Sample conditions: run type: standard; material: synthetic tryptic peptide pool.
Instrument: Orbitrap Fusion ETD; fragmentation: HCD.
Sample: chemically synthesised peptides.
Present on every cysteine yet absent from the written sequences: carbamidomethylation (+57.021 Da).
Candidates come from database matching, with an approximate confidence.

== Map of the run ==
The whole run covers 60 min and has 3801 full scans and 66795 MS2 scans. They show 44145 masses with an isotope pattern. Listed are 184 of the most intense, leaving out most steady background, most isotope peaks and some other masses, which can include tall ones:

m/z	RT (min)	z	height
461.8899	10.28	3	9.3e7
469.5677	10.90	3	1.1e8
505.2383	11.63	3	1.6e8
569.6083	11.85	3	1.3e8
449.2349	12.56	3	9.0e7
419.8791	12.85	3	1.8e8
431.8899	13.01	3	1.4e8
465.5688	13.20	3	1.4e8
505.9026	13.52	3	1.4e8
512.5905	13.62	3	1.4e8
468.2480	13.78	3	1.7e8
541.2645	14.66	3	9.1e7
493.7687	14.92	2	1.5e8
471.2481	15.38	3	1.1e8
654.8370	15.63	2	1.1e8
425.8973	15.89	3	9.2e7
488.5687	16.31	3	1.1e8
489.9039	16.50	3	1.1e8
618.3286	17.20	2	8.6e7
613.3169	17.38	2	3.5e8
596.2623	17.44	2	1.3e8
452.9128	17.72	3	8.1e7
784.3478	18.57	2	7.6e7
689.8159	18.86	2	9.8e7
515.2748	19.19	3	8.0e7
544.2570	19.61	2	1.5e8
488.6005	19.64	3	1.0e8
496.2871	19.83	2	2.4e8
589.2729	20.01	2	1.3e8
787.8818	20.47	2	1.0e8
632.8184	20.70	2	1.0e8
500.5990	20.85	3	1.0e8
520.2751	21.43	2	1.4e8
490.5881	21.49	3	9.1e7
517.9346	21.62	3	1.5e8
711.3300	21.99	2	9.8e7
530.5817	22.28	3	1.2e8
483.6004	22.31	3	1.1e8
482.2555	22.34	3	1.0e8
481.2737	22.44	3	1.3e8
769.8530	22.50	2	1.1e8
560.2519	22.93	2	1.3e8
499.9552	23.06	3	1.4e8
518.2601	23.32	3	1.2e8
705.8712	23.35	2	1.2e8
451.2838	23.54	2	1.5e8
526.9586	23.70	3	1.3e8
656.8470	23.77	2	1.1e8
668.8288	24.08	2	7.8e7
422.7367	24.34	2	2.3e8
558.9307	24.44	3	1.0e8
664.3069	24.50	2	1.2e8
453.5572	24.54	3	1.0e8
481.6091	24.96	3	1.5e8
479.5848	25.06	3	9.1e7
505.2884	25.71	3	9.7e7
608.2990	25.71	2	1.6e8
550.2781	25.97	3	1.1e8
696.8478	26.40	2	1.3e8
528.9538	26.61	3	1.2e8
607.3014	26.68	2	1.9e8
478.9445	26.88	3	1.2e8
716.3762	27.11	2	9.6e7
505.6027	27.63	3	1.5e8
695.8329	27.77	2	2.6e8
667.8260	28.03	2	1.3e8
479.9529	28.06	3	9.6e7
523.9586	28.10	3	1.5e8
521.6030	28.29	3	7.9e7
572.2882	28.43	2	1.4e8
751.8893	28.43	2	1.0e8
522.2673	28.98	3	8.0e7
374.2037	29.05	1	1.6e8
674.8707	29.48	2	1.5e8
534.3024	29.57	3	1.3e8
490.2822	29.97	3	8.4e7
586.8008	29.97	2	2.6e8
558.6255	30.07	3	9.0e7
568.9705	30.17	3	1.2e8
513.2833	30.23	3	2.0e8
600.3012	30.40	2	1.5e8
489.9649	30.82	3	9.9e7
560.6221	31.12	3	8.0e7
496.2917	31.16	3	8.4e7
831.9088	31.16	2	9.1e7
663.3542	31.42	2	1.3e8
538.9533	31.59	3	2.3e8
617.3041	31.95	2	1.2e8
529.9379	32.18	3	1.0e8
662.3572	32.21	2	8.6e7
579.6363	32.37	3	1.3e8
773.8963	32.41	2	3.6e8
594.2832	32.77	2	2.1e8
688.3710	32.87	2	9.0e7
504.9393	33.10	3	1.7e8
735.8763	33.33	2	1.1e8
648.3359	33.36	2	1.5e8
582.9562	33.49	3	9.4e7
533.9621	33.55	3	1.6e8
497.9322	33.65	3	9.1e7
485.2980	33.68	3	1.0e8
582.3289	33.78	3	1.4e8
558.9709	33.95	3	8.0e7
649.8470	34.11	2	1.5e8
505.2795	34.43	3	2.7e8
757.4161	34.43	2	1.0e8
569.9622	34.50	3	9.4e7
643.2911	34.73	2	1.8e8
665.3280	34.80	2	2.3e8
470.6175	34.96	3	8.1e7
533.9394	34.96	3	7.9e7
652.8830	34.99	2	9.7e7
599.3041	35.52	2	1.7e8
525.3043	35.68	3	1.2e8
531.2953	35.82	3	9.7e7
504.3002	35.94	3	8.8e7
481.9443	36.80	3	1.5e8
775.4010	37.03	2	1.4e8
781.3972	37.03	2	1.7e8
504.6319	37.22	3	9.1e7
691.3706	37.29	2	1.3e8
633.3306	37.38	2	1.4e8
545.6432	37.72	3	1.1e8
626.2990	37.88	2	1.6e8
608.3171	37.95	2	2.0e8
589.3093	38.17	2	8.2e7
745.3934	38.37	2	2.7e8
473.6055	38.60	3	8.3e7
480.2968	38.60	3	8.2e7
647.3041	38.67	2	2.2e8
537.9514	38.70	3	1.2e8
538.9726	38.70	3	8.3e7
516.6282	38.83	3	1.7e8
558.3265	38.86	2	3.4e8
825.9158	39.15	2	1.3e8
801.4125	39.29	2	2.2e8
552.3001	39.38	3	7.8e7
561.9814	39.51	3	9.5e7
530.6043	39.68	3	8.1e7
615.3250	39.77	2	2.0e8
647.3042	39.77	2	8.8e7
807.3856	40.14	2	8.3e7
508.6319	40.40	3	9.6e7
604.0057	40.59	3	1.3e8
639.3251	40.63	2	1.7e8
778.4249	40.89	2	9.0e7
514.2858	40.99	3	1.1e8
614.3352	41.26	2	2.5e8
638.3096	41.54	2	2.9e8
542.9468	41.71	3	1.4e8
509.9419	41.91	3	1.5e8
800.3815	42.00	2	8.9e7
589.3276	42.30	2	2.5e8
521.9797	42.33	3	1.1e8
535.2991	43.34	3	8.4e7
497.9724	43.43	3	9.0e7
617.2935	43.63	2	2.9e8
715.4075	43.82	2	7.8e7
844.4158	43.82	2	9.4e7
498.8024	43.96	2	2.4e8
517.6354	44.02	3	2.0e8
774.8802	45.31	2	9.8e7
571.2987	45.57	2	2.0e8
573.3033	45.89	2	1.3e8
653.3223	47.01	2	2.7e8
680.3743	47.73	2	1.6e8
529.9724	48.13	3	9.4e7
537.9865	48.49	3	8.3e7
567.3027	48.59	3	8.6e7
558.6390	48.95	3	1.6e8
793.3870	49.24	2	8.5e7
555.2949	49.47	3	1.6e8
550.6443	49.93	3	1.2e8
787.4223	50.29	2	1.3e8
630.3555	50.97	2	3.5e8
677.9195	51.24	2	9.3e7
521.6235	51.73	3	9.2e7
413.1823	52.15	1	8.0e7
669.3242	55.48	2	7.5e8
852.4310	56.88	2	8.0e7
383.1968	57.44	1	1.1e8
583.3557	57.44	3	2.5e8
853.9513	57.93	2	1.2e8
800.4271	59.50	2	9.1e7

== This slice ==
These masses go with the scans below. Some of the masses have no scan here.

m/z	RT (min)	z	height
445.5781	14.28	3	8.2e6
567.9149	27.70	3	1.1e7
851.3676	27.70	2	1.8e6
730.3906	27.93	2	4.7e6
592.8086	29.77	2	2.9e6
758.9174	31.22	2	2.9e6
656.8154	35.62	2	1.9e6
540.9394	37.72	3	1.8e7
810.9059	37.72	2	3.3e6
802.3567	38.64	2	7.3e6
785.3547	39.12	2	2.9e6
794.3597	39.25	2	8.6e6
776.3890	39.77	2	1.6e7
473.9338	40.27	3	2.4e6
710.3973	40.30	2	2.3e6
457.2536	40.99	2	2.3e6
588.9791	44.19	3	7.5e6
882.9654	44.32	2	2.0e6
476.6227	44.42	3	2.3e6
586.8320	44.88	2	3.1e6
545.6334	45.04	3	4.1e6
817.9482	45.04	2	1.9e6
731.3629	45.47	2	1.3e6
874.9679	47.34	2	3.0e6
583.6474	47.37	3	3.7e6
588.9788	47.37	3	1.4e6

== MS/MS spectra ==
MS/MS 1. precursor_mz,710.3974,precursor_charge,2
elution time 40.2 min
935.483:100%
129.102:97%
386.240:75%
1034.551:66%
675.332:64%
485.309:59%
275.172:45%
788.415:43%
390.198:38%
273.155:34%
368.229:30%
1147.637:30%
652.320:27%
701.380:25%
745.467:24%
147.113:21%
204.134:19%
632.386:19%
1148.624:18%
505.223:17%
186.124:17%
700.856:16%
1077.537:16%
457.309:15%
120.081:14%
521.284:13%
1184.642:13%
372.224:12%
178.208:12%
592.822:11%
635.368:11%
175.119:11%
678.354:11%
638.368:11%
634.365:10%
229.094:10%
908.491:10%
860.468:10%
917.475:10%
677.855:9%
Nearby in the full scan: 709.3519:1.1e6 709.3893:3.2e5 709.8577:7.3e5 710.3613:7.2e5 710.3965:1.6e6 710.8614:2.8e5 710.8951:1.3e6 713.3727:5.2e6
Candidate peptides:
  SGKLVFLGLDN(deam)AGK | 0.99
Ions assigned:
935.483:100% (y9)
129.102:97% (y1-H2O)
386.240:75% (b4)
1034.551:66% (y10)
675.332:64% (y7)
485.309:59% (b5)
275.172:45% (y3)
788.415:43% (y8)
390.198:38% (y4)
273.155:34% (b3)
368.229:30% (b4-H2O)
1147.637:30% (y11)
652.320:27% (?)
701.380:25% (?)
745.467:24% (b7)
147.113:21% (y1)
204.134:19% (y2)
632.386:19% (?)
1148.624:18% (y11 13C)
505.223:17% (y5)
186.124:17% (y2-H2O)
700.856:16% (?)
1077.537:16% (?)
457.309:15% (a5)
120.081:14% (imm. F)
521.284:13% (?)
1184.642:13% (?)
372.224:12% (?)
178.208:12% (?)
592.822:11% (?)
635.368:11% (?)
175.119:11% (?)
678.354:11% (?)
638.368:11% (y12++)
634.365:10% (?)
229.094:10% (?)
908.491:10% (?)
860.468:10% (?)
917.475:10% (y9-H2O)
677.855:9% (?)

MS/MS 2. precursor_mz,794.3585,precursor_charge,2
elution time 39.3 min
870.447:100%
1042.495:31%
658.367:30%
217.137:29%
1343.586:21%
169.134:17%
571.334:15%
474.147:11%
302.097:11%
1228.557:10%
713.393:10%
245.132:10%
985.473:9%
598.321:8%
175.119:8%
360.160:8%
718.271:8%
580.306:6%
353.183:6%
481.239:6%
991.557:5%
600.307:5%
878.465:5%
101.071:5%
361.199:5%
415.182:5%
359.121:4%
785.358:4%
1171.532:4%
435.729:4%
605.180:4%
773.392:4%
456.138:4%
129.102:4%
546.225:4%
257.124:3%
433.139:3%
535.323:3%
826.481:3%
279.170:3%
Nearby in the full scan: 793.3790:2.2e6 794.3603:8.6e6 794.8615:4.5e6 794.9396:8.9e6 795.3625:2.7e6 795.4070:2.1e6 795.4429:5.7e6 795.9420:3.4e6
Candidate peptides:
  LMDGEGDPDSPLWR | 0.99
Ions assigned:
870.447:100% (y7)
1042.495:31% (y9)
658.367:30% (y5)
217.137:29% (a2)
1343.586:21% (y12)
169.134:17% (?)
571.334:15% (y4)
474.147:11% (?)
302.097:11% (internal DGE)
1228.557:10% (y11)
713.393:10% (?)
245.132:10% (b2)
985.473:9% (y8)
598.321:8% (?)
175.119:8% (y1)
360.160:8% (b3)
718.271:8% (b7)
580.306:6% (?)
353.183:6% (?)
481.239:6% (?)
991.557:5% (?)
600.307:5% (?)
878.465:5% (?)
101.071:5% (?)
361.199:5% (y2)
415.182:5% (?)
359.121:4% (internal DGEG)
785.358:4% (prec-H2O++)
1171.532:4% (y10)
435.729:4% (y7++)
605.180:4% (?)
773.392:4% (y6)
456.138:4% (?)
129.102:4% (?)
546.225:4% (b5)
257.124:3% (?)
433.139:3% (internal MDGE)
535.323:3% (?)
826.481:3% (?)
279.170:3% (?)

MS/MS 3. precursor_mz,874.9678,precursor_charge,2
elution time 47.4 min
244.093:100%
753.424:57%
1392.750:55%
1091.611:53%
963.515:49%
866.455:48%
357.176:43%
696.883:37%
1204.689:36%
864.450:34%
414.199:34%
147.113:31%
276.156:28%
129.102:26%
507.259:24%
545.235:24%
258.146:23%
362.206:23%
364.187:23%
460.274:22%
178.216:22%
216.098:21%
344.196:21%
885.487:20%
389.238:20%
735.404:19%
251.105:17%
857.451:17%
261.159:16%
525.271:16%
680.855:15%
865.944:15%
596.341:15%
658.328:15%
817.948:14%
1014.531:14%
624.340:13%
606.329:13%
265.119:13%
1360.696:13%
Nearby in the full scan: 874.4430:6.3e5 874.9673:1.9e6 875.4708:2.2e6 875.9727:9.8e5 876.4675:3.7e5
Candidate peptides:
  NEIGMLKVEFQALEK | 0.99
Ions assigned:
244.093:100% (b2)
753.424:57% (y13++)
1392.750:55% (y12)
1091.611:53% (y9)
963.515:49% (y8)
866.455:48% (prec-NH3++)
357.176:43% (b3)
696.883:37% (y12++)
1204.689:36% (y10)
864.450:34% (y7)
414.199:34% (b4)
147.113:31% (y1)
276.156:28% (y2)
129.102:26% (y1-H2O)
507.259:24% (?)
545.235:24% (b5)
258.146:23% (y2-H2O)
362.206:23% (?)
364.187:23% (?)
460.274:22% (y4)
178.216:22% (?)
216.098:21% (a2)
344.196:21% (?)
885.487:20% (b8)
389.238:20% (y3)
735.404:19% (y6)
251.105:17% (?)
857.451:17% (?)
261.159:16% (?)
525.271:16% (?)
680.855:15% (b12++)
865.944:15% (?)
596.341:15% (?)
658.328:15% (b6)
817.948:14% (y14++)
1014.531:14% (b9)
624.340:13% (?)
606.329:13% (?)
265.119:13% (?)
1360.696:13% (b12)

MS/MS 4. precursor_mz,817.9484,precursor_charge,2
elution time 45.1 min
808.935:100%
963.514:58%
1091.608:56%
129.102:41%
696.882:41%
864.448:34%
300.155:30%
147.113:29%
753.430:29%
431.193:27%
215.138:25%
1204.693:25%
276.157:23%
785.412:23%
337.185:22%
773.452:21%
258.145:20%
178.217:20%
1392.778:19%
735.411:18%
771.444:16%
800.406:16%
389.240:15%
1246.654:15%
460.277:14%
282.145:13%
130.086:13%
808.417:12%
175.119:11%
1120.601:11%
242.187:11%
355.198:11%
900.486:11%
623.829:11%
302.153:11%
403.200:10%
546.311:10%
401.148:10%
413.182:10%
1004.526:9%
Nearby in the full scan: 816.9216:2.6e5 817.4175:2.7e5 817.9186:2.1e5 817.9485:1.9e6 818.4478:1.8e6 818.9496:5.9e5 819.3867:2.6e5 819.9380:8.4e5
Compared with scan 3, the neutral mass is about 114.04 Da lighter. The peaks in common include scan 3's y4, y6, y7, y8, y9, y10, y12++ and y13++. Shifted by that mass: scan 3's b4 to 300.155 (b3 here), b5 to 431.193 (b4 here), b8 to 771.444 (b7 here), b9 to 900.486 (b8 here), b12 to 1246.654 (b11 here).
Candidate peptides:
  EIGMLKVEFQALEK | 0.99
Ions assigned:
808.935:100% (prec-H2O++)
963.514:58% (y8)
1091.608:56% (y9)
129.102:41% (y1-H2O)
696.882:41% (y12++)
864.448:34% (y7)
300.155:30% (b3)
147.113:29% (y1)
753.430:29% (y13++)
431.193:27% (b4)
215.138:25% (a2)
1204.693:25% (y10)
276.157:23% (y2)
785.412:23% (?)
337.185:22% (?)
773.452:21% (?)
258.145:20% (y2-H2O)
178.217:20% (?)
1392.778:19% (?)
735.411:18% (y6)
771.444:16% (b7)
800.406:16% (?)
389.240:15% (y3)
1246.654:15% (b11)
460.277:14% (y4)
282.145:13% (b3-H2O)
130.086:13% (y1-NH3)
808.417:12% (?)
175.119:11% (?)
1120.601:11% (?)
242.187:11% (internal LK)
355.198:11% (?)
900.486:11% (b8)
623.829:11% (b11++)
302.153:11% (internal IGM)
403.200:10% (a4)
546.311:10% (y9++)
401.148:10% (?)
413.182:10% (b4-H2O)
1004.526:9% (?)

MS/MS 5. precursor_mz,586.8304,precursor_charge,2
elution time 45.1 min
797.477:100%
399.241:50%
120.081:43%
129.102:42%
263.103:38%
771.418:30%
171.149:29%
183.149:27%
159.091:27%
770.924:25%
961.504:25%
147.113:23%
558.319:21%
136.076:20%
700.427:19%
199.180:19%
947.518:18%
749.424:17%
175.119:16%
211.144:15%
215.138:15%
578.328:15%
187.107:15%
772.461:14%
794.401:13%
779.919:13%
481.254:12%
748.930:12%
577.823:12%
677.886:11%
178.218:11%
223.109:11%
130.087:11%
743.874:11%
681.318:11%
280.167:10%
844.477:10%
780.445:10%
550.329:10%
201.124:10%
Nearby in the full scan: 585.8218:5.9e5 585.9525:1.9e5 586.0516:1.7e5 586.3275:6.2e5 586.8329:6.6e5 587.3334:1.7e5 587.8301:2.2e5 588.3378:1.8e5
Candidate peptides: none found

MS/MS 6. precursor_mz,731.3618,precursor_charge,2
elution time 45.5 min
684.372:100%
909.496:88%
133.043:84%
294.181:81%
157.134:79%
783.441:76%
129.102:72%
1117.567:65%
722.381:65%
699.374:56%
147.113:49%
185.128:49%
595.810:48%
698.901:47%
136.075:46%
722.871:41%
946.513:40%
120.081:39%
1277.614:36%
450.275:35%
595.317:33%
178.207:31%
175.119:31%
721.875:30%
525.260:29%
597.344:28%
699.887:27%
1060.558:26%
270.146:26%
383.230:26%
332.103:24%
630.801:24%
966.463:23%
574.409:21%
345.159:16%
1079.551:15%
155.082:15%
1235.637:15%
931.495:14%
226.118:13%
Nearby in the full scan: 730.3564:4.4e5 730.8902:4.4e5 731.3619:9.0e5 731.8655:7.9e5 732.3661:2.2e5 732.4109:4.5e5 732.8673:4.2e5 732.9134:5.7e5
Candidate peptides:
  ALCGNYVSFGVFK | 0.99
Ions assigned:
684.372:100% (y6)
909.496:88% (?)
133.043:84% (imm. C(cam))
294.181:81% (y2)
157.134:79% (a2)
783.441:76% (y7)
129.102:72% (y1-H2O)
1117.567:65% (y10)
722.381:65% (?)
699.374:56% (?)
147.113:49% (y1)
185.128:49% (b2)
595.810:48% (?)
698.901:47% (?)
136.075:46% (imm. Y)
722.871:41% (?)
946.513:40% (y8)
120.081:39% (imm. F)
1277.614:36% (y11)
450.275:35% (y4)
595.317:33% (?)
178.207:31% (?)
175.119:31% (?)
721.875:30% (?)
525.260:29% (?)
597.344:28% (y5)
699.887:27% (?)
1060.558:26% (y9)
270.146:26% (?)
383.230:26% (?)
332.103:24% (internal CGN)
630.801:24% (y11-NH3++)
966.463:23% (?)
574.409:21% (?)
345.159:16% (b3)
1079.551:15% (?)
155.082:15% (?)
1235.637:15% (?)
931.495:14% (?)
226.118:13% (?)

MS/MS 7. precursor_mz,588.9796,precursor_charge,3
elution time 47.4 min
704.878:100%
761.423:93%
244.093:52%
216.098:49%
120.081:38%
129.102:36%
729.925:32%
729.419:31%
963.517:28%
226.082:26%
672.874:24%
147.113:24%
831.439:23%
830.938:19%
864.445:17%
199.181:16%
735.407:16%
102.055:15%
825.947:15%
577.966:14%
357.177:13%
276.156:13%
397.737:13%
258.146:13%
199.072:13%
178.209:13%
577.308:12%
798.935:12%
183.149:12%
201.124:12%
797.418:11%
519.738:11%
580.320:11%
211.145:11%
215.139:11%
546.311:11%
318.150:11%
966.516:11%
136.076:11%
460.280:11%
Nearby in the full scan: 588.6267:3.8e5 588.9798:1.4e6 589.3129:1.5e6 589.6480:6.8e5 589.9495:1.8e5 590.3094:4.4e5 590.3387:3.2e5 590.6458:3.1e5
Compared with scan 3, this peptide measures about 16.00 Da heavier. The peaks in common include scan 3's b2, b3, y1, y2, y4, y6, y7 and y8. Moved by the same mass, divided by the ion's charge: scan 3's y12++ to 704.878, y13++ to 761.423, y14++ to 825.947.
Candidate peptides:
  NEIGM(ox)LKVEFQALEK | 0.99
Ions assigned:
704.878:100% (y12++)
761.423:93% (y13++)
244.093:52% (b2)
216.098:49% (a2)
120.081:38% (imm. F)
129.102:36% (y1-H2O)
729.925:32% (y13-CH4SO++ 13C)
729.419:31% (y13-CH4SO++)
963.517:28% (y8)
226.082:26% (b2-H2O)
672.874:24% (y12-CH4SO++)
147.113:24% (y1)
831.439:23% (?)
830.938:19% (?)
864.445:17% (y7)
199.181:16% (?)
735.407:16% (y6)
102.055:15% (imm. E)
825.947:15% (y14++)
577.966:14% (?)
357.177:13% (b3)
276.156:13% (y2)
397.737:13% (?)
258.146:13% (y2-H2O)
199.072:13% (?)
178.209:13% (?)
577.308:12% (?)
798.935:12% (?)
183.149:12% (?)
201.124:12% (?)
797.418:11% (?)
519.738:11% (?)
580.320:11% (?)
211.145:11% (?)
215.139:11% (?)
546.311:11% (y9++)
318.150:11% (internal IGM(ox))
966.516:11% (b9-CH4SO)
136.076:11% (?)
460.280:11% (y4)

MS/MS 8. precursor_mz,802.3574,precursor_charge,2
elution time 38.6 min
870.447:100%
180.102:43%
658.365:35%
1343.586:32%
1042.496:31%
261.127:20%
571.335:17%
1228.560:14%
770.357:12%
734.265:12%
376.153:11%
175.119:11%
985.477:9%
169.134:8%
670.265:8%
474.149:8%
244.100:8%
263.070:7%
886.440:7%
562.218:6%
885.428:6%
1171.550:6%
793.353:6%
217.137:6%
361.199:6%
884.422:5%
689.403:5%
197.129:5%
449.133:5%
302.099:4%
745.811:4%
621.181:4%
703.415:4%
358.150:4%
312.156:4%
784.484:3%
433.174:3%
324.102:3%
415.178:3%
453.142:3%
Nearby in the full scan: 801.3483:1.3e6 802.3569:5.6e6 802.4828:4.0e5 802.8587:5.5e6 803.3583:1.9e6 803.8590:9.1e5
Against scan 2, this peptide measures about 16.00 Da heavier. The peaks in common include that scan's y2, y4, y5, y7, y8, y9, y11 and y12. Moved by the same mass: scan 2's b2 to 261.127, b3 to 376.153, b5 to 562.218, b7 to 734.265.
Candidate peptides:
  LM(ox)DGEGDPDSPLWR | 0.99
Ions assigned:
870.447:100% (y7)
180.102:43% (?)
658.365:35% (y5)
1343.586:32% (y12)
1042.496:31% (y9)
261.127:20% (b2)
571.335:17% (y4)
1228.560:14% (y11)
770.357:12% (prec-CH4SO++)
734.265:12% (b7)
376.153:11% (b3)
175.119:11% (y1)
985.477:9% (y8)
169.134:8% (?)
670.265:8% (b7-CH4SO)
474.149:8% (?)
244.100:8% (?)
263.070:7% (internal M(ox)D)
886.440:7% (?)
562.218:6% (b5)
885.428:6% (?)
1171.550:6% (?)
793.353:6% (prec-H2O++)
217.137:6% (?)
361.199:6% (y2)
884.422:5% (?)
689.403:5% (?)
197.129:5% (b2-CH4SO)
449.133:5% (internal M(ox)DGE)
302.099:4% (internal DGE)
745.811:4% (y13++)
621.181:4% (?)
703.415:4% (?)
358.150:4% (?)
312.156:4% (b3-CH4SO)
784.484:3% (?)
433.174:3% (b4)
324.102:3% (?)
415.178:3% (?)
453.142:3% (?)

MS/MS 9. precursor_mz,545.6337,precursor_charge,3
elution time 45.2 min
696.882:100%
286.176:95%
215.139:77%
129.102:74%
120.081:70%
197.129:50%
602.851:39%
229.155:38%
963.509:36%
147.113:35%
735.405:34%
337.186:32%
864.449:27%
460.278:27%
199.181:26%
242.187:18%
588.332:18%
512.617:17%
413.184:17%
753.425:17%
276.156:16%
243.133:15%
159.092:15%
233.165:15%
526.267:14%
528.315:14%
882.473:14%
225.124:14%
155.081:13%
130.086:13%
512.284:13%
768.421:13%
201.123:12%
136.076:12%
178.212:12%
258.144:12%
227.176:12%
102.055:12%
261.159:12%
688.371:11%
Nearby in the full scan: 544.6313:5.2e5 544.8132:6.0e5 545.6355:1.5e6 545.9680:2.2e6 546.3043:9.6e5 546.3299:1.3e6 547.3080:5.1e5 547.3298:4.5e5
Same neutral mass as scan 4, at another charge and at about the same time. The peaks in common include that scan's y1, y2, y4, y6, y7, y8, y12++ and y13++.
Candidate peptides:
  EIGMLKVEFQALEK | 0.99
Ions assigned:
696.882:100% (y12++)
286.176:95% (?)
215.139:77% (a2)
129.102:74% (y1-H2O)
120.081:70% (imm. F)
197.129:50% (?)
602.851:39% (y10++)
229.155:38% (?)
963.509:36% (y8)
147.113:35% (y1)
735.405:34% (y6)
337.186:32% (?)
864.449:27% (y7)
460.278:27% (y4)
199.181:26% (?)
242.187:18% (internal LK)
588.332:18% (y5)
512.617:17% (?)
413.184:17% (b4-H2O)
753.425:17% (y13++)
276.156:16% (y2)
243.133:15% (b2)
159.092:15% (?)
233.165:15% (?)
526.267:14% (b5-H2O)
528.315:14% (?)
882.473:14% (b8-H2O)
225.124:14% (b2-H2O)
155.081:13% (?)
130.086:13% (y1-NH3)
512.284:13% (?)
768.421:13% (?)
201.123:12% (?)
136.076:12% (?)
178.212:12% (?)
258.144:12% (y2-H2O)
227.176:12% (?)
102.055:12% (a1)
261.159:12% (?)
688.371:11% (y12-NH3++)

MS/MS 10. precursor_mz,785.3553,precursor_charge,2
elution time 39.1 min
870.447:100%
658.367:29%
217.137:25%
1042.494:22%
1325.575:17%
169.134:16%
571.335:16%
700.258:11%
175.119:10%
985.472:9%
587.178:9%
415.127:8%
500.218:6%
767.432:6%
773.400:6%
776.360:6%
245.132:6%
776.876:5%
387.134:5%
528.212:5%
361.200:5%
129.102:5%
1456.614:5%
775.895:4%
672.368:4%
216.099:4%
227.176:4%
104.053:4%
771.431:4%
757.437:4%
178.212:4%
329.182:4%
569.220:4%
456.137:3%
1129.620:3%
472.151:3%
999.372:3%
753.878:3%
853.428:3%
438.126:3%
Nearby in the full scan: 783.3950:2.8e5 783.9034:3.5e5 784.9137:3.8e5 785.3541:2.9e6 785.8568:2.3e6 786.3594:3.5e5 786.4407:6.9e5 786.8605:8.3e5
Candidate peptides:
  LMD(-h2o)GEGDPDSPLWR | 0.45
  LMDGE(-h2o)GDPDSPLWR | 0.40
The site of the modification is ambiguous.
Ions assigned under the best match:
870.447:100% (y7)
658.367:29% (y5)
217.137:25% (a2)
1042.494:22% (y9)
1325.575:17% (y12)
169.134:16% (?)
571.335:16% (y4)
700.258:11% (b7)
175.119:10% (y1)
985.472:9% (y8)
587.178:9% (?)
415.127:8% (internal MD(-h2o)GE)
500.218:6% (a5)
767.432:6% (?)
773.400:6% (y6)
776.360:6% (?)
245.132:6% (b2)
776.876:5% (?)
387.134:5% (?)
528.212:5% (b5)
361.200:5% (y2)
129.102:5% (?)
1456.614:5% (y13)
775.895:4% (?)
672.368:4% (?)
216.099:4% (?)
227.176:4% (?)
104.053:4% (imm. M)
771.431:4% (?)
757.437:4% (?)
178.212:4% (?)
329.182:4% (?)
569.220:4% (?)
456.137:3% (?)
1129.620:3% (?)
472.151:3% (?)
999.372:3% (b10)
753.878:3% (?)
853.428:3% (y7-NH3)
438.126:3% (?)

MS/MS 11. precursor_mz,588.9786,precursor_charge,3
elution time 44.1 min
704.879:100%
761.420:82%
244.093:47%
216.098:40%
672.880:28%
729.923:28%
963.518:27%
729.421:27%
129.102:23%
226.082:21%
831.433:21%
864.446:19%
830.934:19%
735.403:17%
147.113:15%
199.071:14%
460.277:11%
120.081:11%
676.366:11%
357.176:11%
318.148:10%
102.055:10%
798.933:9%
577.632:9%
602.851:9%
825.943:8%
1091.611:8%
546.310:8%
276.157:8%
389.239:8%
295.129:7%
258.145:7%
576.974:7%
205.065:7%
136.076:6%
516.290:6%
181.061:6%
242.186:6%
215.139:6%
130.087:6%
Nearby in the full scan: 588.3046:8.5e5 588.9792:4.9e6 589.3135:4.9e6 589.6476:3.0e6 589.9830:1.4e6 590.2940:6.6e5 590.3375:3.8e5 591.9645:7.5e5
Same precursor as scan 7, but 3 min earlier. Shared peaks include that scan's y4, y6, y7, y8, y9++, y12++, y13++ and y14++.
Candidate peptides:
  NEIGM(ox)LKVEFQALEK | 0.99
Ions assigned:
704.879:100% (y12++)
761.420:82% (y13++)
244.093:47% (b2)
216.098:40% (a2)
672.880:28% (y12-CH4SO++)
729.923:28% (y13-CH4SO++ 13C)
963.518:27% (y8)
729.421:27% (y13-CH4SO++)
129.102:23% (y1-H2O)
226.082:21% (b2-H2O)
831.433:21% (?)
864.446:19% (y7)
830.934:19% (?)
735.403:17% (y6)
147.113:15% (y1)
199.071:14% (?)
460.277:11% (y4)
120.081:11% (imm. F)
676.366:11% (y11++)
357.176:11% (b3)
318.148:10% (internal IGM(ox))
102.055:10% (imm. E)
798.933:9% (?)
577.632:9% (?)
602.851:9% (y10++)
825.943:8% (y14++)
1091.611:8% (y9)
546.310:8% (y9++)
276.157:8% (y2)
389.239:8% (y3)
295.129:7% (?)
258.145:7% (y2-H2O)
576.974:7% (?)
205.065:7% (internal GM(ox))
136.076:6% (?)
516.290:6% (?)
181.061:6% (?)
242.186:6% (internal LK)
215.139:6% (?)
130.087:6% (y1-NH3)

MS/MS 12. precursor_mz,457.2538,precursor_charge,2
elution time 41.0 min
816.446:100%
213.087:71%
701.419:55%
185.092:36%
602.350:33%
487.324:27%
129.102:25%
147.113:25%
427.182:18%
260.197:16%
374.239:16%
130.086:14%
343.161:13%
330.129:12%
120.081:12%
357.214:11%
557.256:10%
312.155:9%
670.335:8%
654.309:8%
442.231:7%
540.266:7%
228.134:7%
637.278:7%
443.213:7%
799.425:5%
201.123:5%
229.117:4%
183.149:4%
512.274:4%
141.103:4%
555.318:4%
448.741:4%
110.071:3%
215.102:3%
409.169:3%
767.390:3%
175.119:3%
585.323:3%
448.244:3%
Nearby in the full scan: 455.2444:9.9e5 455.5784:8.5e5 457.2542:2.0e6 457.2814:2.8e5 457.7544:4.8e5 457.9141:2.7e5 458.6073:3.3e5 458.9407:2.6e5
Candidate peptides:
  PDVDLNLK | 0.99
Ions assigned:
816.446:100% (y7)
213.087:71% (b2)
701.419:55% (y6)
185.092:36% (a2)
602.350:33% (y5)
487.324:27% (y4)
129.102:25% (y1-H2O)
147.113:25% (y1)
427.182:18% (b4)
260.197:16% (y2)
374.239:16% (y3)
130.086:14% (y1-NH3)
343.161:13% (internal DLN)
330.129:12% (internal DVD)
120.081:12% (?)
357.214:11% (y3-NH3)
557.256:10% (?)
312.155:9% (b3)
670.335:8% (?)
654.309:8% (b6)
442.231:7% (internal VDLN)
540.266:7% (b5)
228.134:7% (internal LN)
637.278:7% (b6-NH3)
443.213:7% (internal DVDL)
799.425:5% (y7-NH3)
201.123:5% (internal DL-CO)
229.117:4% (internal DL)
183.149:4% (?)
512.274:4% (a5)
141.103:4% (?)
555.318:4% (?)
448.741:4% (prec-NH3++)
110.071:3% (?)
215.102:3% (internal DV)
409.169:3% (b4-H2O)
767.390:3% (b7)
175.119:3% (?)
585.323:3% (y5-NH3)
448.244:3% (prec-H2O++)

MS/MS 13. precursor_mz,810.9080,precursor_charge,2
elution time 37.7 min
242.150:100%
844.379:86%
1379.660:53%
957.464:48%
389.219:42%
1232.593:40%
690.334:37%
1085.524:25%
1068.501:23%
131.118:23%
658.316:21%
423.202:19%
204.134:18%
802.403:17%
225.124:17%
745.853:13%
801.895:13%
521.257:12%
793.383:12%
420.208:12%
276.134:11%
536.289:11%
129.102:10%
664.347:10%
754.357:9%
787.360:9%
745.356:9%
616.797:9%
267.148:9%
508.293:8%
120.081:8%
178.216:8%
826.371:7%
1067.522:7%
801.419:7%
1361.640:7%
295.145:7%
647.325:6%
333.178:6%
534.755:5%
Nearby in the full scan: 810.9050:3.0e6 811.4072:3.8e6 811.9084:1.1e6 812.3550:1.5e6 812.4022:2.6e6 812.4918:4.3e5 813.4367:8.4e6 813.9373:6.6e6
Candidate peptides:
  LQFFQIGEHTSEGK | 0.99
Ions assigned:
242.150:100% (b2)
844.379:86% (y8)
1379.660:53% (y12)
957.464:48% (y9)
389.219:42% (b3)
1232.593:40% (y11)
690.334:37% (y12++)
1085.524:25% (y10)
1068.501:23% (y10-NH3)
131.118:23% (?)
658.316:21% (y6)
423.202:19% (internal QFF)
204.134:18% (y2)
802.403:17% (prec-H2O++ 13C)
225.124:17% (b2-NH3)
745.853:13% (y13-NH3++)
801.895:13% (prec-H2O++)
521.257:12% (y5)
793.383:12% (?)
420.208:12% (y4)
276.134:11% (internal QF)
536.289:11% (b4)
129.102:10% (y1-H2O)
664.347:10% (b5)
754.357:9% (y13++)
787.360:9% (y7)
745.356:9% (y13-H2O++)
616.797:9% (y11++)
267.148:9% (internal FF-CO)
508.293:8% (a4)
120.081:8% (imm. F)
178.216:8% (?)
826.371:7% (y8-H2O)
1067.522:7% (y10-H2O)
801.419:7% (?)
1361.640:7% (y12-H2O)
295.145:7% (internal FF)
647.325:6% (b5-NH3)
333.178:6% (y3)
534.755:5% (y10-NH3++)

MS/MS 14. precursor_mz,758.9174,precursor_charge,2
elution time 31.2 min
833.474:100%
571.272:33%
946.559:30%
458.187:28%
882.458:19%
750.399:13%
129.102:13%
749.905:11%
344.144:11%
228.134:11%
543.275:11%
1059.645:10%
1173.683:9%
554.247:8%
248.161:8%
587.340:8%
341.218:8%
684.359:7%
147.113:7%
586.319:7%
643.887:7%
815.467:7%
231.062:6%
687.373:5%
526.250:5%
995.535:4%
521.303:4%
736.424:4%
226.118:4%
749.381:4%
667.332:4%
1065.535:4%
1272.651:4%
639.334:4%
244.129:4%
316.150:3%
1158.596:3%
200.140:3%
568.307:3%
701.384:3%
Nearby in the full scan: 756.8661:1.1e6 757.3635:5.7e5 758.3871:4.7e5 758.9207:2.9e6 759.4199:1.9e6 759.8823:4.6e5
Candidate peptides:
  DDINLLPSKSSVTK | 0.99
Ions assigned:
833.474:100% (y8)
571.272:33% (b5)
946.559:30% (y9)
458.187:28% (b4)
882.458:19% (?)
750.399:13% (prec-NH3++)
129.102:13% (y1-H2O)
749.905:11% (prec-H2O++)
344.144:11% (b3)
228.134:11% (internal IN)
543.275:11% (a5)
1059.645:10% (y10)
1173.683:9% (y11)
554.247:8% (b5-NH3)
248.161:8% (y2)
587.340:8% (y11++)
341.218:8% (internal INL)
684.359:7% (b6)
147.113:7% (y1)
586.319:7% (internal PSKSSV)
643.887:7% (y12++)
815.467:7% (y8-H2O)
231.062:6% (b2)
687.373:5% (?)
526.250:5% (?)
995.535:4% (?)
521.303:4% (?)
736.424:4% (y7)
226.118:4% (?)
749.381:4% (?)
667.332:4% (b6-NH3)
1065.535:4% (?)
1272.651:4% (?)
639.334:4% (?)
244.129:4% (?)
316.150:3% (a3)
1158.596:3% (?)
200.140:3% (internal IN-CO)
568.307:3% (?)
701.384:3% (?)

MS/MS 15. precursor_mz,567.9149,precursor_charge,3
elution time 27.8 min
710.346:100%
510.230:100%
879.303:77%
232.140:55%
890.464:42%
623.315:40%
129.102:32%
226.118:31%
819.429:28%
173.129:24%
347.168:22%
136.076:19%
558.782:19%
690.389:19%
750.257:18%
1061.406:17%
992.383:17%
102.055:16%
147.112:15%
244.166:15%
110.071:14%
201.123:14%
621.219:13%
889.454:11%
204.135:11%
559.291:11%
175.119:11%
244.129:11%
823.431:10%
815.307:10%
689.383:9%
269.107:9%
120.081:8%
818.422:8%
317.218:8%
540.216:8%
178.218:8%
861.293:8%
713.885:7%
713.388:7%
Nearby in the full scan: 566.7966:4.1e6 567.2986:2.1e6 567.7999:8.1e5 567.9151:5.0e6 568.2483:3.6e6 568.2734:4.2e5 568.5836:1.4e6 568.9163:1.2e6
Candidate peptides:
  KDDM(ox)DEEISIYDGR | 0.99
Ions assigned:
710.346:100% (y6)
510.230:100% (y4)
879.303:77% (b7)
232.140:55% (y2)
890.464:42% (?)
623.315:40% (y5)
129.102:32% (?)
226.118:31% (b2-H2O)
819.429:28% (?)
173.129:24% (internal IS-CO)
347.168:22% (y3)
136.076:19% (imm. Y)
558.782:19% (?)
690.389:19% (?)
750.257:18% (b6)
1061.406:17% (b9-H2O)
992.383:17% (b8)
102.055:16% (imm. E)
147.112:15% (?)
244.166:15% (?)
110.071:14% (?)
201.123:14% (internal IS)
621.219:13% (b5)
889.454:11% (?)
204.135:11% (?)
559.291:11% (?)
175.119:11% (y1)
244.129:11% (b2)
823.431:10% (y7)
815.307:10% (b7-CH4SO)
689.383:9% (?)
269.107:9% (?)
120.081:8% (?)
818.422:8% (?)
317.218:8% (?)
540.216:8% (b9++)
178.218:8% (?)
861.293:8% (b7-H2O)
713.885:7% (?)
713.388:7% (?)

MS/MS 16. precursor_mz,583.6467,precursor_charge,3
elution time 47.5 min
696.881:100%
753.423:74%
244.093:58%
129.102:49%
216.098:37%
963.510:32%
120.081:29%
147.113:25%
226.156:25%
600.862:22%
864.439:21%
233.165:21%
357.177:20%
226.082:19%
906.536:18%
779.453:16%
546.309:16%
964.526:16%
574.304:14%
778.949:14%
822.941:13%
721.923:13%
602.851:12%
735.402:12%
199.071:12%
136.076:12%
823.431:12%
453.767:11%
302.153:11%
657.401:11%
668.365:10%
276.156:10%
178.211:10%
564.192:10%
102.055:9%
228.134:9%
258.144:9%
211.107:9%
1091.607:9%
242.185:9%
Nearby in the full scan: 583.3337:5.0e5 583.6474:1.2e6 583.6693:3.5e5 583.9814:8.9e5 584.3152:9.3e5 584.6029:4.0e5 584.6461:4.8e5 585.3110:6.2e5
The same neutral mass as scan 3, in a different charge state and at about the same time. The peaks in common include that scan's y1, y2, y6, y7, y8, y9, y12++ and y13++.
Candidate peptides:
  NEIGMLKVEFQALEK | 0.99
Ions assigned:
696.881:100% (y12++)
753.423:74% (y13++)
244.093:58% (b2)
129.102:49% (y1-H2O)
216.098:37% (a2)
963.510:32% (y8)
120.081:29% (imm. F)
147.113:25% (y1)
226.156:25% (?)
600.862:22% (?)
864.439:21% (y7)
233.165:21% (?)
357.177:20% (b3)
226.082:19% (b2-H2O)
906.536:18% (?)
779.453:16% (?)
546.309:16% (y9++)
964.526:16% (y8 13C)
574.304:14% (?)
778.949:14% (?)
822.941:13% (?)
721.923:13% (?)
602.851:12% (y10++)
735.402:12% (y6)
199.071:12% (?)
136.076:12% (?)
823.431:12% (?)
453.767:11% (?)
302.153:11% (internal IGM)
657.401:11% (?)
668.365:10% (y11++)
276.156:10% (y2)
178.211:10% (?)
564.192:10% (?)
102.055:9% (imm. E)
228.134:9% (?)
258.144:9% (y2-H2O)
211.107:9% (?)
1091.607:9% (y9)
242.185:9% (internal LK)

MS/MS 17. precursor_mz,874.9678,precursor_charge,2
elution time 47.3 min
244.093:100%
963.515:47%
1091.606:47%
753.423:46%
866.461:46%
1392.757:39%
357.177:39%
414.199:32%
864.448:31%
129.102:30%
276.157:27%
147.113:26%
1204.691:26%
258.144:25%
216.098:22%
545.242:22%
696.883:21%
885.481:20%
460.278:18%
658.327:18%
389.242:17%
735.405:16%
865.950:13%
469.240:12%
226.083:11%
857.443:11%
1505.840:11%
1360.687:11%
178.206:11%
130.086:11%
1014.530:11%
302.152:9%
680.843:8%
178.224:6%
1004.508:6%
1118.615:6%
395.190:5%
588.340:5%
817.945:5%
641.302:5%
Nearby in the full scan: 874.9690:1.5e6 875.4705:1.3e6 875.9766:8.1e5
Same precursor as scan 3 and at about the same time. Shared peaks include scan 3's y7, y8, y9, y10, y12, y12++, y13++ and y14++.
Candidate peptides:
  NEIGMLKVEFQALEK | 0.99
Ions assigned:
244.093:100% (b2)
963.515:47% (y8)
1091.606:47% (y9)
753.423:46% (y13++)
866.461:46% (prec-NH3++)
1392.757:39% (y12)
357.177:39% (b3)
414.199:32% (b4)
864.448:31% (y7)
129.102:30% (y1-H2O)
276.157:27% (y2)
147.113:26% (y1)
1204.691:26% (y10)
258.144:25% (y2-H2O)
216.098:22% (a2)
545.242:22% (b5)
696.883:21% (y12++)
885.481:20% (b8)
460.278:18% (y4)
658.327:18% (b6)
389.242:17% (y3)
735.405:16% (y6)
865.950:13% (?)
469.240:12% (?)
226.083:11% (b2-H2O)
857.443:11% (?)
1505.840:11% (y13)
1360.687:11% (b12)
178.206:11% (?)
130.086:11% (y1-NH3)
1014.530:11% (b9)
302.152:9% (internal IGM)
680.843:8% (b12++)
178.224:6% (?)
1004.508:6% (?)
1118.615:6% (?)
395.190:5% (?)
588.340:5% (y5)
817.945:5% (y14++)
641.302:5% (b6-NH3)

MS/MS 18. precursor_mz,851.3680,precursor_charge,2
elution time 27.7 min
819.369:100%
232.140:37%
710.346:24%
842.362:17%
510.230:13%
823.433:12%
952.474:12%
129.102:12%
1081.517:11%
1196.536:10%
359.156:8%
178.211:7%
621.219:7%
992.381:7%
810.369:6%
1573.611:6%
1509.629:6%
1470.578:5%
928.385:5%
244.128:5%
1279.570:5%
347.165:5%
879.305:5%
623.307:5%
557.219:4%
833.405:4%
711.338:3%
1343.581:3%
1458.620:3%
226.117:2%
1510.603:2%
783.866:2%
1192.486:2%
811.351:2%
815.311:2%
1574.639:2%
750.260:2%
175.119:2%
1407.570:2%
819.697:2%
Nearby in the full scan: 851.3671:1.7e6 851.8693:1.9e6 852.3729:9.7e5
The same neutral mass as scan 15, at another charge and at about the same time. Recurring here: scan 15's b8, y1, y2, y3, y4, y5, y6 and y7.
Candidate peptides:
  KDDM(ox)DEEISIYDGR | 0.99
Ions assigned:
819.369:100% (prec-CH4SO++)
232.140:37% (y2)
710.346:24% (y6)
842.362:17% (prec-H2O++)
510.230:13% (y4)
823.433:12% (y7)
952.474:12% (y8)
129.102:12% (?)
1081.517:11% (y9)
1196.536:10% (y10)
359.156:8% (b3)
178.211:7% (?)
621.219:7% (b5)
992.381:7% (b8)
810.369:6% (?)
1573.611:6% (y13)
1509.629:6% (b13-H2O)
1470.578:5% (b12)
928.385:5% (b8-CH4SO)
244.128:5% (b2)
1279.570:5% (y11-CH4SO)
347.165:5% (y3)
879.305:5% (b7)
623.307:5% (y5)
557.219:4% (b5-CH4SO)
833.405:4% (?)
711.338:3% (y6 13C)
1343.581:3% (y11)
1458.620:3% (y12)
226.117:2% (b2-H2O)
1510.603:2% (b13-NH3)
783.866:2% (?)
1192.486:2% (b10)
811.351:2% (?)
815.311:2% (b7-CH4SO)
1574.639:2% (y13 13C)
750.260:2% (b6)
175.119:2% (y1)
1407.570:2% (?)
819.697:2% (?)

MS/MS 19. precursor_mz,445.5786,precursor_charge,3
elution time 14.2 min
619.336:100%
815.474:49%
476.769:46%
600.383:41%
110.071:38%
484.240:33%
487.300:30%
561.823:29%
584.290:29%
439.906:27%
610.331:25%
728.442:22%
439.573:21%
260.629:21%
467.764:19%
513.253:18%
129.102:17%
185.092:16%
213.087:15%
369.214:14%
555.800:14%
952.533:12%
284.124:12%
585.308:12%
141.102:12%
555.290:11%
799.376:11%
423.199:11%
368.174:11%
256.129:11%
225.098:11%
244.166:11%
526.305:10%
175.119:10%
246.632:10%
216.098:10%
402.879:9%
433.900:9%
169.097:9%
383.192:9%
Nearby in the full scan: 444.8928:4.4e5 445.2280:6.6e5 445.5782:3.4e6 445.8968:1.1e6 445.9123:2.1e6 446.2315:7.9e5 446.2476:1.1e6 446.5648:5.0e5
Candidate peptides:
  PDAVHSQLSRPK | 0.99
Ions assigned:
619.336:100% (y11++)
815.474:49% (y7)
476.769:46% (y8++)
600.383:41% (y5)
110.071:38% (imm. H)
484.240:33% (?)
487.300:30% (y4)
561.823:29% (y10++)
584.290:29% (?)
439.906:27% (prec-NH3+++)
610.331:25% (y11-H2O++)
728.442:22% (y6)
439.573:21% (prec-H2O+++)
260.629:21% (b5++)
467.764:19% (y8-H2O++)
513.253:18% (?)
129.102:17% (y1-H2O)
185.092:16% (a2)
213.087:15% (b2)
369.214:14% (?)
555.800:14% (?)
952.533:12% (y8)
284.124:12% (b3)
585.308:12% (?)
141.102:12% (?)
555.290:11% (?)
799.376:11% (?)
423.199:11% (internal DAVH)
368.174:11% (b7++)
256.129:11% (a3)
225.098:11% (internal HS)
244.166:11% (y2)
526.305:10% (y9++)
175.119:10% (?)
246.632:10% (?)
216.098:10% (internal SQ)
402.879:9% (?)
433.900:9% (?)
169.097:9% (?)
383.192:9% (b4)

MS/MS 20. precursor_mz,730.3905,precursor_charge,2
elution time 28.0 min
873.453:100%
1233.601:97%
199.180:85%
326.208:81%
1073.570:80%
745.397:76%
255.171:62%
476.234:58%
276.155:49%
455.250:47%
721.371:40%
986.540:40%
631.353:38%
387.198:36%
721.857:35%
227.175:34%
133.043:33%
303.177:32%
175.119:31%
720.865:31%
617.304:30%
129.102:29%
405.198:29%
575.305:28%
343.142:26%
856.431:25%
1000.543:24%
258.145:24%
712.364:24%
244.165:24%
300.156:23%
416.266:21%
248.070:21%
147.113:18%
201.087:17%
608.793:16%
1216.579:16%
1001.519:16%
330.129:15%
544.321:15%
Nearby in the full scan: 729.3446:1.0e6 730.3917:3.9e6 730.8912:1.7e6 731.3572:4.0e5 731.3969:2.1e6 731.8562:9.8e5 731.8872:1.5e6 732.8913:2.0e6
Candidate peptides:
  LICSLQNSQIQR | 0.99
Ions assigned:
873.453:100% (y7)
1233.601:97% (y10)
199.180:85% (a2)
326.208:81% (?)
1073.570:80% (y9)
745.397:76% (y6)
255.171:62% (?)
476.234:58% (?)
276.155:49% (?)
455.250:47% (?)
721.371:40% (?)
986.540:40% (y8)
631.353:38% (y5)
387.198:36% (?)
721.857:35% (?)
227.175:34% (b2)
133.043:33% (imm. C(cam))
303.177:32% (y2)
175.119:31% (y1)
720.865:31% (?)
617.304:30% (y10++)
129.102:29% (?)
405.198:29% (?)
575.305:28% (?)
343.142:26% (?)
856.431:25% (y7-NH3)
1000.543:24% (?)
258.145:24% (?)
712.364:24% (?)
244.165:24% (?)
300.156:23% (?)
416.266:21% (y3)
248.070:21% (internal CS)
147.113:18% (?)
201.087:17% (?)
608.793:16% (y10-NH3++)
1216.579:16% (y10-NH3)
1001.519:16% (?)
330.129:15% (?)
544.321:15% (y4)

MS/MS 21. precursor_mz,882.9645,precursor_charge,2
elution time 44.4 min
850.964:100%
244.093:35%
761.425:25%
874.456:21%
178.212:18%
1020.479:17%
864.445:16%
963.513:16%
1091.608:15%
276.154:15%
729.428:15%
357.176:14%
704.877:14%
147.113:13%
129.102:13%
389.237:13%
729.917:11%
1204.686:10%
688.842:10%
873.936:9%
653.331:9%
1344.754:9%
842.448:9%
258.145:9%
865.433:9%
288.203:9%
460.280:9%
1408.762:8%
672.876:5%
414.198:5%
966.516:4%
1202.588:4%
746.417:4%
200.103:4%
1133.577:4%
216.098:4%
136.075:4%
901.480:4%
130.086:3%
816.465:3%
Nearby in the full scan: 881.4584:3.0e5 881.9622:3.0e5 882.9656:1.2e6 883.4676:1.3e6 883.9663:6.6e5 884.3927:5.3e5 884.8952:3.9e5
Same neutral mass as scan 11, at another charge and at about the same time. Recurring here: that scan's y2, y3, y4, y7, y8, y9, y12++ and y13++.
Candidate peptides:
  NEIGM(ox)LKVEFQALEK | 0.99
Ions assigned:
850.964:100% (prec-CH4SO++)
244.093:35% (b2)
761.425:25% (y13++)
874.456:21% (prec-NH3++)
178.212:18% (?)
1020.479:17% (?)
864.445:16% (y7)
963.513:16% (y8)
1091.608:15% (y9)
276.154:15% (y2)
729.428:15% (y13-CH4SO++)
357.176:14% (b3)
704.877:14% (y12++)
147.113:13% (y1)
129.102:13% (y1-H2O)
389.237:13% (y3)
729.917:11% (?)
1204.686:10% (y10)
688.842:10% (b12++)
873.936:9% (?)
653.331:9% (b11++)
1344.754:9% (y12-CH4SO)
842.448:9% (?)
258.145:9% (y2-H2O)
865.433:9% (?)
288.203:9% (?)
460.280:9% (y4)
1408.762:8% (y12)
672.876:5% (y12-CH4SO++)
414.198:5% (b4)
966.516:4% (b9-CH4SO)
1202.588:4% (?)
746.417:4% (?)
200.103:4% (internal QA)
1133.577:4% (?)
216.098:4% (a2)
136.075:4% (?)
901.480:4% (b8)
130.086:3% (y1-NH3)
816.465:3% (?)

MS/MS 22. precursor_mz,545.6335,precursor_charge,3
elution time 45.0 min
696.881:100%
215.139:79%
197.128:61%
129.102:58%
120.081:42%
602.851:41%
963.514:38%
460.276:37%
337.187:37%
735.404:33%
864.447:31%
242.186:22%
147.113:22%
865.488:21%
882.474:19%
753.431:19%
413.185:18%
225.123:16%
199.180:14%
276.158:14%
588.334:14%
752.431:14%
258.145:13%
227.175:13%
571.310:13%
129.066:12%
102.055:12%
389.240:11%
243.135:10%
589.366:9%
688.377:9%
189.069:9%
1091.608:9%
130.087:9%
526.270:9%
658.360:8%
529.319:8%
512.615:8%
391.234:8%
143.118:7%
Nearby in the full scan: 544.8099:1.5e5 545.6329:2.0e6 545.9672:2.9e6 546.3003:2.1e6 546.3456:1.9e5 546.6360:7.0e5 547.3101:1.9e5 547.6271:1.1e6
The same precursor as scan 9 and at about the same time. Shared peaks include scan 9's y4, y5, y6, y7, y8, y10++, y12++ and y13++.
Candidate peptides:
  EIGMLKVEFQALEK | 0.99
Ions assigned:
696.881:100% (y12++)
215.139:79% (a2)
197.128:61% (?)
129.102:58% (y1-H2O)
120.081:42% (imm. F)
602.851:41% (y10++)
963.514:38% (y8)
460.276:37% (y4)
337.187:37% (?)
735.404:33% (y6)
864.447:31% (y7)
242.186:22% (internal LK)
147.113:22% (y1)
865.488:21% (?)
882.474:19% (b8-H2O)
753.431:19% (y13++)
413.185:18% (b4-H2O)
225.123:16% (b2-H2O)
199.180:14% (?)
276.158:14% (y2)
588.334:14% (y5)
752.431:14% (?)
258.145:13% (y2-H2O)
227.175:13% (?)
571.310:13% (y5-NH3)
129.066:12% (?)
102.055:12% (a1)
389.240:11% (y3)
243.135:10% (b2)
589.366:9% (?)
688.377:9% (?)
189.069:9% (internal GM)
1091.608:9% (y9)
130.087:9% (y1-NH3)
526.270:9% (b5-H2O)
658.360:8% (?)
529.319:8% (?)
512.615:8% (?)
391.234:8% (?)
143.118:7% (?)

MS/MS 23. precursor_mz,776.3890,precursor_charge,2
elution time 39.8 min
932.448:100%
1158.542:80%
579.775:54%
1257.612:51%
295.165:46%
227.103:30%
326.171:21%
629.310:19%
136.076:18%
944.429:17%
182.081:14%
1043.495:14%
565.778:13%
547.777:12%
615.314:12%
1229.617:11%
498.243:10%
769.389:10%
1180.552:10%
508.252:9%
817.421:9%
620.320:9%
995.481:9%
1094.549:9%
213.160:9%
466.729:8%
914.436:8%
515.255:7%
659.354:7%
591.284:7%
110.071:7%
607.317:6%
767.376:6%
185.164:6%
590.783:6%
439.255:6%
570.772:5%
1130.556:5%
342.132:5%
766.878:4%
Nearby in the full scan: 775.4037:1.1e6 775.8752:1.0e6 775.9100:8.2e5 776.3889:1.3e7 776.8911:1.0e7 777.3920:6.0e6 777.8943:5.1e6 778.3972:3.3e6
Candidate peptides:
  YPRLEGTDPEVLY | 0.99
Ions assigned:
932.448:100% (b8)
1158.542:80% (b10)
579.775:54% (b10++)
1257.612:51% (b11)
295.165:46% (y2)
227.103:30% (internal PE)
326.171:21% (internal PEV)
629.310:19% (b11++)
136.076:18% (imm. Y)
944.429:17% (?)
182.081:14% (y1)
1043.495:14% (?)
565.778:13% (?)
547.777:12% (?)
615.314:12% (?)
1229.617:11% (a11)
498.243:10% (?)
769.389:10% (?)
1180.552:10% (?)
508.252:9% (?)
817.421:9% (b7)
620.320:9% (?)
995.481:9% (?)
1094.549:9% (?)
213.160:9% (internal VL)
466.729:8% (b8++)
914.436:8% (b8-H2O)
515.255:7% (b9++)
659.354:7% (b5)
591.284:7% (?)
110.071:7% (?)
607.317:6% (?)
767.376:6% (prec-H2O++)
185.164:6% (internal VL-CO)
590.783:6% (?)
439.255:6% (internal PEVL)
570.772:5% (b10-H2O++)
1130.556:5% (a10)
342.132:5% (internal DPE)
766.878:4% (?)

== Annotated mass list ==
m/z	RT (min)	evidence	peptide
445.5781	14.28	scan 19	PDAVHSQLSRPK
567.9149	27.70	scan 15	KDDM(ox)DEEISIYDGR
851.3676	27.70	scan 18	KDDM(ox)DEEISIYDGR
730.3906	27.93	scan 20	LICSLQNSQIQR
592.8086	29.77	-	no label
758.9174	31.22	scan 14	DDINLLPSKSSVTK
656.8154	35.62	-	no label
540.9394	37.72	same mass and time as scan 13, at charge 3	LQFFQIGEHTSEGK
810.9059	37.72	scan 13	LQFFQIGEHTSEGK
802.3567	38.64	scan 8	LM(ox)DGEGDPDSPLWR
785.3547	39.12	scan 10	LMD(-h2o)GEGDPDSPLWR (site uncertain)
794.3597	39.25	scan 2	LMDGEGDPDSPLWR
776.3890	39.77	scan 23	YPRLEGTDPEVLY
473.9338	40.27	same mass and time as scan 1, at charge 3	SGKLVFLGLDN(deam)AGK
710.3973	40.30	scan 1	SGKLVFLGLDN(deam)AGK
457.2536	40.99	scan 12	PDVDLNLK
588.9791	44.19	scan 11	NEIGM(ox)LKVEFQALEK
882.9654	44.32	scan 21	NEIGM(ox)LKVEFQALEK
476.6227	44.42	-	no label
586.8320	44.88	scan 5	no label
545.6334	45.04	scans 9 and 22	EIGMLKVEFQALEK
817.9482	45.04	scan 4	EIGMLKVEFQALEK
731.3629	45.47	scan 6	ALCGNYVSFGVFK
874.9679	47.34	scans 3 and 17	NEIGMLKVEFQALEK
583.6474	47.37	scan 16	NEIGMLKVEFQALEK
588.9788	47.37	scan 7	NEIGM(ox)LKVEFQALEK